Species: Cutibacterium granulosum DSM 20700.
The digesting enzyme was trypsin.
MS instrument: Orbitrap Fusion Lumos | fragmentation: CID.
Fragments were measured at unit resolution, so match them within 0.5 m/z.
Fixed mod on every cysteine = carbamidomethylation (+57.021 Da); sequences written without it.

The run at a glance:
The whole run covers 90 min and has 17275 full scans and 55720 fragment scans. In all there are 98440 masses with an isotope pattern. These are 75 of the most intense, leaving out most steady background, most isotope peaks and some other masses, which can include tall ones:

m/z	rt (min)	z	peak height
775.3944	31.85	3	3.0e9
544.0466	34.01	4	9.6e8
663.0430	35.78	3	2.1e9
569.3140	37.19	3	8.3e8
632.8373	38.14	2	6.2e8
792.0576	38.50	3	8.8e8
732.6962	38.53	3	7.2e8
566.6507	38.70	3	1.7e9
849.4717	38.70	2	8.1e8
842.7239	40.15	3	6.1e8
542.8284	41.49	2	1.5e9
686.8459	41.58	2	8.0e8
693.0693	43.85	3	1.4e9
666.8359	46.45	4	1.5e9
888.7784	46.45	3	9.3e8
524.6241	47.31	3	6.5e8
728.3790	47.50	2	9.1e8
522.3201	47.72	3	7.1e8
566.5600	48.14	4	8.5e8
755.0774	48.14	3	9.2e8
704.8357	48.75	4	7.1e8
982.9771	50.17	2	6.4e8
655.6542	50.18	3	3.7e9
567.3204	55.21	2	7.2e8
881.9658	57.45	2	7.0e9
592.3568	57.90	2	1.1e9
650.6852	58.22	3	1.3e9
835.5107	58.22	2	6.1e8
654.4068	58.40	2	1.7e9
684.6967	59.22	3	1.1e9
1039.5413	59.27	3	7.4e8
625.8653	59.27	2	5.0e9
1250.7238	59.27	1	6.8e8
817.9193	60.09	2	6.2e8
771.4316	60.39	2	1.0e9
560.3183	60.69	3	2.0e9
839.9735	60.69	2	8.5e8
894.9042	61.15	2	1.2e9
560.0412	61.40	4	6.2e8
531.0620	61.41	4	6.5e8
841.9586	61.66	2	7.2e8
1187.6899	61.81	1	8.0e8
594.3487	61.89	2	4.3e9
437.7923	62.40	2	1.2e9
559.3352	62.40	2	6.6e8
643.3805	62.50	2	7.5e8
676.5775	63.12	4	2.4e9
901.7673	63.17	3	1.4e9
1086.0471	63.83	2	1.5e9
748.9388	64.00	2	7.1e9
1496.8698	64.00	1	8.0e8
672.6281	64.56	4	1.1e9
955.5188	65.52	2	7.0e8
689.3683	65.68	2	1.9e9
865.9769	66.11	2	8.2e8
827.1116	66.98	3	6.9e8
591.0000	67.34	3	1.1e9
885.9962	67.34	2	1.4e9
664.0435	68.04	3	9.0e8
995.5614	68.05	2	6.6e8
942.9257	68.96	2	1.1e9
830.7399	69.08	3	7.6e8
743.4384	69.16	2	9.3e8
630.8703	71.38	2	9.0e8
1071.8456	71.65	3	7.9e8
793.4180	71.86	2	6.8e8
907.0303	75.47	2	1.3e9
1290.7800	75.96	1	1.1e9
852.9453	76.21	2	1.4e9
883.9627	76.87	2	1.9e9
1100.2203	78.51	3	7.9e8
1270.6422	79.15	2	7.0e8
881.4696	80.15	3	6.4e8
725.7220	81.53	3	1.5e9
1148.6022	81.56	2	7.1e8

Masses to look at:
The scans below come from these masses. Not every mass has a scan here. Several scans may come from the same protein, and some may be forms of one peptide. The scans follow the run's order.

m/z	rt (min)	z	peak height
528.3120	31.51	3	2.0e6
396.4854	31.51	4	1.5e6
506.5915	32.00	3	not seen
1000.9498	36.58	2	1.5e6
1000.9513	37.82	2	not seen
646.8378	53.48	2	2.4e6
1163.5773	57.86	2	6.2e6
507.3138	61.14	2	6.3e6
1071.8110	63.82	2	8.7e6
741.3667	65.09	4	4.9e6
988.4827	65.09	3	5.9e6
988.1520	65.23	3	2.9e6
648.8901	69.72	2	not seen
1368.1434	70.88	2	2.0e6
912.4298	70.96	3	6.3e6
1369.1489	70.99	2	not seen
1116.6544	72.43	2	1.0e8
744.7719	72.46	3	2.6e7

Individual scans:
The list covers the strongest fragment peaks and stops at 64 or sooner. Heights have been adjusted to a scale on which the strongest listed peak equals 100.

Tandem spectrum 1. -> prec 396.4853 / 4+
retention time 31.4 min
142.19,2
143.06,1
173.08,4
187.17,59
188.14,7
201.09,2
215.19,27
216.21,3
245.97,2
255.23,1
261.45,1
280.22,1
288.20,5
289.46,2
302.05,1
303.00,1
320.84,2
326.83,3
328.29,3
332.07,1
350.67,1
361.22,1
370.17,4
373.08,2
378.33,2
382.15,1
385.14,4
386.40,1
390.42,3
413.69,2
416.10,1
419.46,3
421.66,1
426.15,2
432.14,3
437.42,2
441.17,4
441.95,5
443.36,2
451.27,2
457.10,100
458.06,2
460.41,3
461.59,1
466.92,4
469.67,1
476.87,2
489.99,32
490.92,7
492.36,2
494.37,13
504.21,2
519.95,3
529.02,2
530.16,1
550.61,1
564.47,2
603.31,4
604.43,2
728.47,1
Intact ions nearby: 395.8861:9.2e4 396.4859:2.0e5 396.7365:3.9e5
Fragment ions:
a2 187.17
b2 215.19
y2 288.20
b3 328.29
y3 385.14
y13+++ 457.10
y9++ 460.41
Putative peptide: TILQAHGVGLAHPLR, probability 95%
Protein: Group 1 glycosyl transferase (H641_04236, U1FBT2)

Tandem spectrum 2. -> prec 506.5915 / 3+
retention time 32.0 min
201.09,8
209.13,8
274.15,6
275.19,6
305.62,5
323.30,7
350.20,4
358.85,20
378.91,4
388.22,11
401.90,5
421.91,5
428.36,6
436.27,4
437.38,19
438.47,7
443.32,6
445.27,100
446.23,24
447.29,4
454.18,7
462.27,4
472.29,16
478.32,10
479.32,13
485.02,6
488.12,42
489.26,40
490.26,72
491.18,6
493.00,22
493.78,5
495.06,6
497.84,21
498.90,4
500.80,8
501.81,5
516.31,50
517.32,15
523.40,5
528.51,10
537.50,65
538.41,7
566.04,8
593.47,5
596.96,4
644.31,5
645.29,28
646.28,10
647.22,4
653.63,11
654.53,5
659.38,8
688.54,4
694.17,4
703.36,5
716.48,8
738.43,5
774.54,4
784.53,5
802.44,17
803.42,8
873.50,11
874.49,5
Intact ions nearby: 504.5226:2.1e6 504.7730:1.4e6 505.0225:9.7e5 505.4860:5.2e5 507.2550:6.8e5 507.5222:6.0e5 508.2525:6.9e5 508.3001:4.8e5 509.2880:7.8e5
Fragment ions:
y2 274.15
y7++ 358.85
y3 388.22
b7++ 401.90
b8++ 437.38
y4 445.27
y4 13C 446.23
b9-H2O++ 493.00
y5 516.31
y5 13C 517.32
b10-H2O++ 528.51
b10++ 537.50
y12++ 644.31
y6 645.29
y6 13C 646.28
b6 703.36
y7 716.48
b7 802.44
b7 13C 803.42
b8 873.50
b8 13C 874.49
Putative peptide: MVTHFSVAEAGNVR, probability 99%
Protein: 2-hydroxyhepta-2,4-diene-1,7-dioate isomerase (H641_02419, U1GI36)

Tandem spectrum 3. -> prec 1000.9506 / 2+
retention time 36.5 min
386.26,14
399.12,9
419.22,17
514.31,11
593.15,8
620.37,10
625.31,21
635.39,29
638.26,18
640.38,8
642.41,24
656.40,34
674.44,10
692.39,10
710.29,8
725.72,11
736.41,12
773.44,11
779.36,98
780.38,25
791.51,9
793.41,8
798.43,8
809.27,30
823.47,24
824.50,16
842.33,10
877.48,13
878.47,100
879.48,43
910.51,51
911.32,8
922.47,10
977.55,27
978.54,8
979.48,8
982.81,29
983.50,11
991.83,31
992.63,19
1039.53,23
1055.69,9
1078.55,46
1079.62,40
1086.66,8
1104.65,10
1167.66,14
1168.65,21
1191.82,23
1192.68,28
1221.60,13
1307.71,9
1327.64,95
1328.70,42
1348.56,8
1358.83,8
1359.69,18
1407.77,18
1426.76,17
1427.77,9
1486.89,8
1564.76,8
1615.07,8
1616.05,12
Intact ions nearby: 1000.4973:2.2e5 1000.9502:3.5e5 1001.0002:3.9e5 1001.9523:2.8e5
Fragment ions:
y3 419.22
y5 635.39
b7-H2O 656.40
b7 674.44
y6 736.41
y7 823.47
y7 13C 824.50
y8 910.51
y8 13C 911.32
parent-H2O++ 991.83
y9 1039.53
y10 1167.66
y11 1327.64
y11 13C 1328.70
b13-H2O 1348.56
y12 1426.76
y12 13C 1427.77
b15-H2O 1564.76
Putative peptide: TTVDGTVCQESSTSEMIR, probability 99%
Protein: 2-hydroxyhepta-2,4-diene-1,7-dioate isomerase (H641_02419, U1GI36)

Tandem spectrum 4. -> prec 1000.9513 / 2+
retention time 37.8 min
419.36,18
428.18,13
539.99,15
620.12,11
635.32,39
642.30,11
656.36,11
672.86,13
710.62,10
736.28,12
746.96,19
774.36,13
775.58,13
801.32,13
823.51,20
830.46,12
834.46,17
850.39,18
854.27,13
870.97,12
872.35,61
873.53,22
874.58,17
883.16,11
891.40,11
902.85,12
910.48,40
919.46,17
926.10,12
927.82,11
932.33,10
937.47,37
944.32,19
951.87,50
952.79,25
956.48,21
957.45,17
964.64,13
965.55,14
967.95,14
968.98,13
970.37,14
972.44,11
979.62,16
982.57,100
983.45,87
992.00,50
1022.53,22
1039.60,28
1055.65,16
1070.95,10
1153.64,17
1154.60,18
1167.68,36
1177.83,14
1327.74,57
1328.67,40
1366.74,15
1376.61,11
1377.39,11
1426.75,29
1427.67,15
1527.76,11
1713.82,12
The same precursor as scan 3. Recurring here: that scan's y3, y5, y7, y8, y9, y10, y11 and y12.
Fragment ions:
y3 419.36
y5 635.32
b7-H2O 656.36
y7 823.51
b8 834.46
y15++ 850.39
y8 910.48
parent-H2O++ 992.00
y9-NH3 1022.53
y9 1039.60
y10 1167.68
y11 1327.74
y11 13C 1328.67
b13 1366.74
y12 1426.75
y12 13C 1427.67
y13 1527.76
b16 1713.82
Putative peptide: TTVDGTVCQESSTSEMIR, probability 99%
Protein: 2-hydroxyhepta-2,4-diene-1,7-dioate isomerase (H641_02419, U1GI36)

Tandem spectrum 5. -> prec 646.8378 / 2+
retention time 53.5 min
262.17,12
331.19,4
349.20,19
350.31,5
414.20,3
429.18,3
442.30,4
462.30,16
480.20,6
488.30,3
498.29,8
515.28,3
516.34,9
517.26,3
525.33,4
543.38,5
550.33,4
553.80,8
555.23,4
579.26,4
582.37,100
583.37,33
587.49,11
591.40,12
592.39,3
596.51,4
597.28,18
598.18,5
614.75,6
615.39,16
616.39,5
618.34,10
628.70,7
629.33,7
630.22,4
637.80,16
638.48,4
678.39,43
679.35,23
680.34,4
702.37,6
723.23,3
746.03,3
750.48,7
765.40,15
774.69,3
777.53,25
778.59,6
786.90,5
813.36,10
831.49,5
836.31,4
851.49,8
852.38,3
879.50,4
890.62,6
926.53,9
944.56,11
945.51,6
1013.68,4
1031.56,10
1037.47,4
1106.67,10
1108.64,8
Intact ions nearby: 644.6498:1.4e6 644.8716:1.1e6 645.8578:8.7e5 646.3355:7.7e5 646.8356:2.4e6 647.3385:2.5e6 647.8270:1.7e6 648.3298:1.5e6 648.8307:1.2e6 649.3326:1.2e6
Fragment ions:
y2 262.17
y3 349.20
y3 13C 350.31
y4 462.30
a5 488.30
b5-H2O 498.29
b5 516.34
b5 13C 517.26
y10++ 553.80
y5 591.40
y5 13C 592.39
b6-H2O 597.28
b6-H2O 13C 598.18
b6 615.39
b6 13C 616.39
parent-H2O++ 637.80
y6 678.39
y6 13C 679.35
b7 702.37
y7 777.53
y7 13C 778.59
b8-H2O 813.36
b8 831.49
y8 890.62
b9-H2O 926.53
b9 944.56
b9 13C 945.51
b10 1031.56
y10 1106.67
Putative peptide: SVSELVSEISSR, probability 99%
Protein: 2-hydroxyhepta-2,4-diene-1,7-dioate isomerase (H641_02419, U1GI36)

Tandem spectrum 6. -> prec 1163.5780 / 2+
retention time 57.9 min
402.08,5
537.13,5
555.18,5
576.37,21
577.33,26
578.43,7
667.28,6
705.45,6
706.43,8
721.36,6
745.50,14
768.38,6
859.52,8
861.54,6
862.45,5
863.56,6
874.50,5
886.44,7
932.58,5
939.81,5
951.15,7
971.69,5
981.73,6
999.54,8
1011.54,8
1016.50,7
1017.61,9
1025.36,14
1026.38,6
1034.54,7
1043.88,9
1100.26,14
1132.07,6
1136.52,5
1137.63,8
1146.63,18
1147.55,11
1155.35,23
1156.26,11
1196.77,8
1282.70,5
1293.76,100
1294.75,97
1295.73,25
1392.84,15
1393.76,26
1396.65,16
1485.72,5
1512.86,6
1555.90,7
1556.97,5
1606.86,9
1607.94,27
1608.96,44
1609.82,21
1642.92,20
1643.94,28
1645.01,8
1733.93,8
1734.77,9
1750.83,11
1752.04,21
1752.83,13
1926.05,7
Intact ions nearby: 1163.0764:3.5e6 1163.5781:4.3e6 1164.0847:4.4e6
Fragment ions: none
Putative peptide: no peptide assigned

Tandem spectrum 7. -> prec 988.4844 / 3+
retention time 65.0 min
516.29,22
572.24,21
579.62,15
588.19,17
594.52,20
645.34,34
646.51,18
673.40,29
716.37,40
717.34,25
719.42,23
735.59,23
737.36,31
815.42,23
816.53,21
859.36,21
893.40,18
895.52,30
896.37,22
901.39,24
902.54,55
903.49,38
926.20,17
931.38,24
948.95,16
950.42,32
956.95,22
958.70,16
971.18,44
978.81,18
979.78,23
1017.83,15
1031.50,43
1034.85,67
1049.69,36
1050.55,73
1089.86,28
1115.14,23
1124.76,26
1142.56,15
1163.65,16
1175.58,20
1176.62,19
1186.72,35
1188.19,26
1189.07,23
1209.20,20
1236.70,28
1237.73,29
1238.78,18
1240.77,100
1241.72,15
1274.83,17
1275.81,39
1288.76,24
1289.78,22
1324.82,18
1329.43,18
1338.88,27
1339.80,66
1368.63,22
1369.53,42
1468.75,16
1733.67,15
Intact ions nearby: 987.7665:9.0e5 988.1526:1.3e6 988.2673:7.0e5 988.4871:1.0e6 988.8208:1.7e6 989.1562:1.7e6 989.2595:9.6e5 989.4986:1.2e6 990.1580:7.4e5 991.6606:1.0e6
Fragment ions:
y5 516.29
b6 588.19
y6 645.34
y6 13C 646.51
y7 716.37
b7 735.59
y8 815.42
b24+++ 859.36
b8 895.52
b8 13C 896.37
y16++ 901.39
y9 902.54
y9 13C 903.49
y19++ 1034.85
y10 1049.69
y11 1186.72
y21++ 1188.19
y24++ 1339.80
y25++ 1368.63
Putative peptide: VKGSDTFCPLGPWMVTHFSVAEAGNVR with an M+1 precursor, probability 95%
Protein: 2-hydroxyhepta-2,4-diene-1,7-dioate isomerase (H641_02419, U1GI36)

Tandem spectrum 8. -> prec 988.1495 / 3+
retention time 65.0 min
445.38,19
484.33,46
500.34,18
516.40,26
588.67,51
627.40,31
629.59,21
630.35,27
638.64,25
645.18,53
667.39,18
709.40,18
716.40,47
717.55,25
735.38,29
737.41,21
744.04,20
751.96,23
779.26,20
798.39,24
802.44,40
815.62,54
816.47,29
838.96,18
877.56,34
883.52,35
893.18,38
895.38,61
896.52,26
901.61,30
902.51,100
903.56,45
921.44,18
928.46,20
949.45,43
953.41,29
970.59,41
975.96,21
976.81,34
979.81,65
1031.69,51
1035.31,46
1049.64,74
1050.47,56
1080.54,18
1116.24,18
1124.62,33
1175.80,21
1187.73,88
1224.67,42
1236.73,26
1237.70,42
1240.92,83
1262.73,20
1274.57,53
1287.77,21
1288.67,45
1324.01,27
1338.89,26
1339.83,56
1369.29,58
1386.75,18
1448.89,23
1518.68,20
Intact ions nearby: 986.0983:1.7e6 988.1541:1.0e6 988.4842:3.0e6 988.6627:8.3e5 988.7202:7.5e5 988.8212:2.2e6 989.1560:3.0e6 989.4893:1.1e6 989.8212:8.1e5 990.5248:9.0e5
Compared with scan 2, the neutral mass is about 1444.67 Da heavier. The peaks in common include that scan's y4, y5, y6 and y7.
Fragment ions:
y4 445.38
y5 516.40
b12++ 630.35
y6 645.18
y7 716.40
y7 13C 717.55
b7 735.38
y8-NH3 798.39
y8 815.62
y8 13C 816.47
b8 895.38
b8 13C 896.52
y9 902.51
y9 13C 903.56
y10 1049.64
y10 13C 1050.47
y12 1287.77
y24++ 1339.83
y13 1386.75
Putative peptide: VKGSDTFCPLGPWMVTHFSVAEAGNVR, probability 99%
Protein: 2-hydroxyhepta-2,4-diene-1,7-dioate isomerase (H641_02419, U1GI36)

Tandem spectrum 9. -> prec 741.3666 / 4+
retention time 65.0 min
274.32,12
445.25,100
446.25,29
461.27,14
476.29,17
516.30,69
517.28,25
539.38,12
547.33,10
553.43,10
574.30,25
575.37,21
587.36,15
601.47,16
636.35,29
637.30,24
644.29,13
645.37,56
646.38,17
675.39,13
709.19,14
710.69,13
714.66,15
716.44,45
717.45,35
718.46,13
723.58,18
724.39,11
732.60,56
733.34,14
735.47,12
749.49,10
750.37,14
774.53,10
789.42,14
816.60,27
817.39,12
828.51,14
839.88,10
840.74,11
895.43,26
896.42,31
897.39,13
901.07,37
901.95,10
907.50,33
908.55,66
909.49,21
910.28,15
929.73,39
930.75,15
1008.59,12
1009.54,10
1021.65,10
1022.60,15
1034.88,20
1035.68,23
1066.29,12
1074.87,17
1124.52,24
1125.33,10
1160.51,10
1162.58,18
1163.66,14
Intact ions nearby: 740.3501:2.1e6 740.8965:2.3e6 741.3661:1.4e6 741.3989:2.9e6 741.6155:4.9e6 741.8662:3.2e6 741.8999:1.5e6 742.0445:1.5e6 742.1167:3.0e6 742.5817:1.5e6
The same neutral mass as scan 8, at another charge and at about the same time. Shared peaks include scan 8's b7, b8, y4, y5, y6 and y7.
Fragment ions:
y2 274.32
y4 445.25
y4 13C 446.25
y5 516.30
y5 13C 517.28
b10++ 553.43
y6 645.37
y6 13C 646.38
y7 716.44
b13++ 723.58
b7 735.47
b8 895.43
y16++ 901.07
y17++ 929.73
y19++ 1034.88
b19++ 1074.87
b20++ 1124.52
b11 1162.58
b11 13C 1163.66
Putative peptide: VKGSDTFCPLGPWMVTHFSVAEAGNVR, probability 90%
Protein: 2-hydroxyhepta-2,4-diene-1,7-dioate isomerase (H641_02419, U1GI36)

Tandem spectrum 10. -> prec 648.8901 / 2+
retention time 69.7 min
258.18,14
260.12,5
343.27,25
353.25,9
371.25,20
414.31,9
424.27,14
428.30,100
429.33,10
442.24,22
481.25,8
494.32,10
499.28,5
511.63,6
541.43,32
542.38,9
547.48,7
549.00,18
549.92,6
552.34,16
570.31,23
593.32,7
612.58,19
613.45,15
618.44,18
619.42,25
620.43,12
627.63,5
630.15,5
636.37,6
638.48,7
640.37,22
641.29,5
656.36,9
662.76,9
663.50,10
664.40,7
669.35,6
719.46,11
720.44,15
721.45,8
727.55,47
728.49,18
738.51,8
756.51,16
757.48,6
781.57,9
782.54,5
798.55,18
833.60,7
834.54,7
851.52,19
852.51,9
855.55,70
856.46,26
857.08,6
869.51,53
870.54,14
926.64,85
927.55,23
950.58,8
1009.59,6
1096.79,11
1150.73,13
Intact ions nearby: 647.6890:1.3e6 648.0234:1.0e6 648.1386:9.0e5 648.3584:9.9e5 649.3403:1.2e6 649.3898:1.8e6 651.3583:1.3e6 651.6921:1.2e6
Fragment ions:
b3 258.18
y2 260.12
a4 343.27
b4-H2O 353.25
b4 371.25
a5 414.31
b5-H2O 424.27
y4 428.30
y4 13C 429.33
b5 442.24
b6-H2O 481.25
b6 499.28
y5 541.43
y5 13C 542.38
y11++ 549.00
b7-H2O 552.34
b7 570.31
y6 727.55
y6 13C 728.49
b8-H2O 738.51
b8 756.51
b8 13C 757.48
y7 798.55
b9-H2O 851.52
b9-H2O 13C 852.51
y8 855.55
y8 13C 856.46
b9 869.51
b9 13C 870.54
y9 926.64
y9 13C 927.55
a11 1009.59
y11 1096.79
b12 1150.73
Putative peptide: SLGIAGAWLPALK, probability 99%
Protein: Transglutaminase-like protein (H641_06483, U1F9M7)

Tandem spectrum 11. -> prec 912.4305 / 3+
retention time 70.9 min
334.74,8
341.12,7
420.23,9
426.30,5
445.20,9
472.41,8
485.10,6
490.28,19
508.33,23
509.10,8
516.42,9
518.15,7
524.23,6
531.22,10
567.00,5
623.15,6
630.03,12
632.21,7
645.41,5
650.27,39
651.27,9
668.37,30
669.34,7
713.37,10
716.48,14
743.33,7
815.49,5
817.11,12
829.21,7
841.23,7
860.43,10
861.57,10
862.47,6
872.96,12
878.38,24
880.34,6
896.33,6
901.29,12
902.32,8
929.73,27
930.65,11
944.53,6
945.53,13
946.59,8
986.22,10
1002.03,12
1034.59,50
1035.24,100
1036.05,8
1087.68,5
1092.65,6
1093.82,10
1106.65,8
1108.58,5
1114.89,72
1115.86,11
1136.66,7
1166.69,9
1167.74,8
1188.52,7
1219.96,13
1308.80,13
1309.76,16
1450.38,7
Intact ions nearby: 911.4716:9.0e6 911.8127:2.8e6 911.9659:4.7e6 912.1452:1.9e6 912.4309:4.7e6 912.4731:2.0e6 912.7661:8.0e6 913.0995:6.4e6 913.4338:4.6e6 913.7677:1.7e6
Against scan 8, this peptide measures about 227.16 Da lighter. The peaks in common include scan 8's y4, y5, y6, y7 and y8. Shifted by that mass: that scan's b7 to 508.33 (b5 here), b8 to 668.37 (b6 here).
Fragment ions:
b6++ 334.74
y4 445.20
b5-H2O 490.28
b5 508.33
y5 516.42
y6 645.41
b6-H2O 650.27
b6-H2O 13C 651.27
b6 668.37
b6 13C 669.34
y7 716.48
y8 815.49
b8-H2O 860.43
b8 878.38
y16++ 901.29
y17++ 929.73
y18++ 986.22
y19++ 1034.59
y20++ 1114.89
y21++ 1188.52
Putative peptide: GSDTFCPLGPWMVTHFSVAEAGNVR, probability 99%
Protein: 2-hydroxyhepta-2,4-diene-1,7-dioate isomerase (H641_02419, U1GI36)

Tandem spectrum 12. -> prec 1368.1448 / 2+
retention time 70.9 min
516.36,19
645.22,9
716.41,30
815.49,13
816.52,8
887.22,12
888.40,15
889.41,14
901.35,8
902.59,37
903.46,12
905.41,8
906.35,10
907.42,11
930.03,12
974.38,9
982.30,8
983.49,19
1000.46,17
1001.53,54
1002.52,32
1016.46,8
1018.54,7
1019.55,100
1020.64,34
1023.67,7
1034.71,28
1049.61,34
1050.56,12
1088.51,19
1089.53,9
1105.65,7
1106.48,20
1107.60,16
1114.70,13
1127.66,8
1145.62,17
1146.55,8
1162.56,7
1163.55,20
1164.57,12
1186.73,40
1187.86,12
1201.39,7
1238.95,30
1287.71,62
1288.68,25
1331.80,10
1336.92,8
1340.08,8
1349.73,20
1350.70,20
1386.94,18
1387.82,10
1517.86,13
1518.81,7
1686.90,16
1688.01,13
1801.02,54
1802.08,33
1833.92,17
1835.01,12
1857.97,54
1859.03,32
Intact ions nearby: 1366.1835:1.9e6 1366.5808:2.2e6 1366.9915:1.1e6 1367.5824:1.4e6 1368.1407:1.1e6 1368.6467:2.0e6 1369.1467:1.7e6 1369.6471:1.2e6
The same neutral mass as scan 11, at another charge and at about the same time. The peaks in common include scan 11's y5, y7, y8, y16++, y19++ and y20++.
Fragment ions:
y5 516.36
y7 716.41
y8 815.49
y8 13C 816.52
y16++ 901.35
y9 902.59
y9 13C 903.46
a9 907.42
y19++ 1034.71
y10 1049.61
y10 13C 1050.56
y20-H2O++ 1105.65
y20++ 1114.70
y11 1186.73
y11 13C 1187.86
y22++ 1238.95
y12 1287.71
y12 13C 1288.68
b12 1349.73
b12 13C 1350.70
y13 1386.94
y13 13C 1387.82
y14 1517.86
y14 13C 1518.81
b15 or y15-NH3 1686.90
y16 1801.02
y16 13C 1802.08
b16 1833.92
b16 13C 1835.01
y17 1857.97
y17 13C 1859.03
Putative peptide: GSDTFCPLGPWMVTHFSVAEAGNVR, probability 99%
Protein: 2-hydroxyhepta-2,4-diene-1,7-dioate isomerase (H641_02419, U1GI36)

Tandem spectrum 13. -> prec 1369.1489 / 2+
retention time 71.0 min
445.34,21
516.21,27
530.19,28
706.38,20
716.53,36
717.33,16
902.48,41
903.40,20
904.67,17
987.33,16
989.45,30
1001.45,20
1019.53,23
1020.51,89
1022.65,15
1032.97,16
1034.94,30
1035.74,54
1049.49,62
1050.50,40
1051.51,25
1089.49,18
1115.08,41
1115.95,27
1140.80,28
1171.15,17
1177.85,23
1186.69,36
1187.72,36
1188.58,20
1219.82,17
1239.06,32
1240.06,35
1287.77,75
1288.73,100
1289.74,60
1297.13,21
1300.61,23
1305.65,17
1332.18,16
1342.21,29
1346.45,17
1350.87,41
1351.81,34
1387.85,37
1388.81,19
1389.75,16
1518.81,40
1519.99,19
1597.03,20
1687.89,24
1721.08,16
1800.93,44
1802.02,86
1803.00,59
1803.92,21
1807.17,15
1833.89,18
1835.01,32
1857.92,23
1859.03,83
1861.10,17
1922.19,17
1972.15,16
Fragment ions:
y19++ 1034.94
y20++ 1115.08
y11 1187.72
y11 13C 1188.58
y22++ 1239.06
y12 1288.73
y12 13C 1289.74
y13 1387.85
y13 13C 1388.81
y14 1518.81
y14 13C 1519.99
y15-NH3 1687.89
y16 1802.02
y16 13C 1803.00
b16 1833.89
y17 1859.03
y18 1972.15
Putative peptide: GSDTFCPLGPWMVTHFSVAEAGN[Deamidated]VR with an M+1 precursor, probability 90%
Protein: 2-hydroxyhepta-2,4-diene-1,7-dioate isomerase (H641_02419, U1GI36)

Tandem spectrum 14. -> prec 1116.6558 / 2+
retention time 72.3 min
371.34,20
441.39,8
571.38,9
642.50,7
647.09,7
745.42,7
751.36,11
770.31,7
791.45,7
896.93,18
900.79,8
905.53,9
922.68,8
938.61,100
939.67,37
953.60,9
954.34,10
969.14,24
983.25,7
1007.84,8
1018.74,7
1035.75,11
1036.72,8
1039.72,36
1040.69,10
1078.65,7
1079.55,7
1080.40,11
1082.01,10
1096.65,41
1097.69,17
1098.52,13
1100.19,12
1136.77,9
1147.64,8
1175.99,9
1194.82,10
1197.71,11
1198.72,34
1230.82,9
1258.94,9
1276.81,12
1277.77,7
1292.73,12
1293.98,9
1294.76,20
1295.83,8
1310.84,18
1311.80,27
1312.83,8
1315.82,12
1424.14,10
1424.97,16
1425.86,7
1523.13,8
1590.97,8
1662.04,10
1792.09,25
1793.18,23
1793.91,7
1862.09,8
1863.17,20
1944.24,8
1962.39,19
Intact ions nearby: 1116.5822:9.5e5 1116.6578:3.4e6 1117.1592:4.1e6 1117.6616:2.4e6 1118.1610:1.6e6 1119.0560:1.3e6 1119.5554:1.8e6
Fragment ions:
y3 371.34
b4 441.39
y5 571.38
y6 642.50
y14-H2O++ 647.09
b8-H2O 791.45
b9 922.68
y10 938.61
y10 13C 939.67
b10-NH3 1018.74
b10 1035.75
b10 13C 1036.72
y11 1039.72
y11 13C 1040.69
y12-H2O 1078.65
y12 1096.65
y12 13C 1097.69
b11 1136.77
y13 1197.71
b13-H2O 1276.81
b13-H2O 13C 1277.77
y14-H2O 1292.73
b13 1294.76
b13 13C 1295.83
y14 1310.84
y16 1523.13
b17 1590.97
b18 1662.04
y19 1792.09
y19 13C 1793.18
b20 1862.09
b21-NH3 1944.24
Putative peptide: LTLLPGDVILTGTPAGAATVVPR, probability 99%
Protein: 2-hydroxyhepta-2,4-diene-1,7-dioate isomerase (H641_02419, U1GI36)

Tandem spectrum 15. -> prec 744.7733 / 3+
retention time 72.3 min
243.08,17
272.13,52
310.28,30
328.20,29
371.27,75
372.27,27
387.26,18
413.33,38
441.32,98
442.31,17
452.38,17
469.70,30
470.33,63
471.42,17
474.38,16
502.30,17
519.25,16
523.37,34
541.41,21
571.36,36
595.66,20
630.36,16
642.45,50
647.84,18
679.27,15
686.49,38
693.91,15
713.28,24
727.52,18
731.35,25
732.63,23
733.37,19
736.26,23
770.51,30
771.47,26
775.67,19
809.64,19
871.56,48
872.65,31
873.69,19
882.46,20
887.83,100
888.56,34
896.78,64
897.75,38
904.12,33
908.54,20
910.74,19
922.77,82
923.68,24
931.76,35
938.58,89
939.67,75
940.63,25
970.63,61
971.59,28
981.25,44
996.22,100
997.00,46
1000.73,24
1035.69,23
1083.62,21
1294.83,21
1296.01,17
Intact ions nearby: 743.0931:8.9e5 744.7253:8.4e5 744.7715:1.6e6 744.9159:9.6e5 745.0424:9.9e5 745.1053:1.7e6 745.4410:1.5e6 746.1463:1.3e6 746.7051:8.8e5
Same neutral mass as scan 14, at another charge and at about the same time. The peaks in common include that scan's b4, b10, b13, y3, y5, y6 and y10.
Fragment ions:
y2 272.13
b3-H2O 310.28
b3 328.20
y3 371.27
y3 13C 372.27
b4 441.32
b4 13C 442.31
y4-H2O 452.38
y4 470.33
y4 13C 471.42
y5 571.36
y6 642.45
b13++ 647.84
y8 770.51
b8 809.64
b19++ 882.46
y19++ 896.78
b20-H2O++ or b9 922.77
b20++ 931.76
y10 938.58
b21++ 981.25
y21-H2O++ 1000.73
b10 1035.69
b13 1294.83
b13 13C 1296.01
Putative peptide: LTLLPGDVILTGTPAGAATVVPR, probability 99%
Protein: 2-hydroxyhepta-2,4-diene-1,7-dioate isomerase (H641_02419, U1GI36)

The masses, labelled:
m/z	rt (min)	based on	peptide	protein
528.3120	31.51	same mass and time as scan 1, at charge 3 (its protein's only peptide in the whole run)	TILQAHGVGLAHPLR	Group 1 glycosyl transferase (U1FBT2) (rests on one peptide)
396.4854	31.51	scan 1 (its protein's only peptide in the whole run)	TILQAHGVGLAHPLR	Group 1 glycosyl transferase (U1FBT2) (rests on one peptide)
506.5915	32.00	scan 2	MVTHFSVAEAGNVR	2-hydroxyhepta-2,4-diene-1,7-dioate isomerase (U1GI36)
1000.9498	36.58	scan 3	TTVDGTVCQESSTSEMIR	2-hydroxyhepta-2,4-diene-1,7-dioate isomerase (U1GI36)
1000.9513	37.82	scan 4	TTVDGTVCQESSTSEMIR	2-hydroxyhepta-2,4-diene-1,7-dioate isomerase (U1GI36)
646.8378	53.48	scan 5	SVSELVSEISSR	2-hydroxyhepta-2,4-diene-1,7-dioate isomerase (U1GI36)
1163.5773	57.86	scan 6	unassigned	-
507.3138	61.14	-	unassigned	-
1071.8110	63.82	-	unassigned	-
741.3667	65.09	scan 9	VKGSDTFCPLGPWMVTHFSVAEAGNVR	2-hydroxyhepta-2,4-diene-1,7-dioate isomerase (U1GI36)
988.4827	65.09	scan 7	VKGSDTFCPLGPWMVTHFSVAEAGNVR with an M+1 precursor	2-hydroxyhepta-2,4-diene-1,7-dioate isomerase (U1GI36)
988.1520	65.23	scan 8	VKGSDTFCPLGPWMVTHFSVAEAGNVR	2-hydroxyhepta-2,4-diene-1,7-dioate isomerase (U1GI36)
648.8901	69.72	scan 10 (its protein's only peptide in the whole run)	SLGIAGAWLPALK	Transglutaminase-like protein (U1F9M7) (rests on one peptide)
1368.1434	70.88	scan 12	GSDTFCPLGPWMVTHFSVAEAGNVR	2-hydroxyhepta-2,4-diene-1,7-dioate isomerase (U1GI36)
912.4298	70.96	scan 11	GSDTFCPLGPWMVTHFSVAEAGNVR	2-hydroxyhepta-2,4-diene-1,7-dioate isomerase (U1GI36)
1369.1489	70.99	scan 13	GSDTFCPLGPWMVTHFSVAEAGN[Deamidated]VR with an M+1 precursor	2-hydroxyhepta-2,4-diene-1,7-dioate isomerase (U1GI36)
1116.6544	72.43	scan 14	LTLLPGDVILTGTPAGAATVVPR	2-hydroxyhepta-2,4-diene-1,7-dioate isomerase (U1GI36)
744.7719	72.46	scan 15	LTLLPGDVILTGTPAGAATVVPR	2-hydroxyhepta-2,4-diene-1,7-dioate isomerase (U1GI36)

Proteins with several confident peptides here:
- Scans 2, 3, 4, 5, 7, 8, 9, 11, 12, 13, 14 and 15: 6 peptides of 2-hydroxyhepta-2,4-diene-1,7-dioate isomerase (H641_02419, U1GI36). These scans cover residues 185-211 and 214-266 of its 293 residues.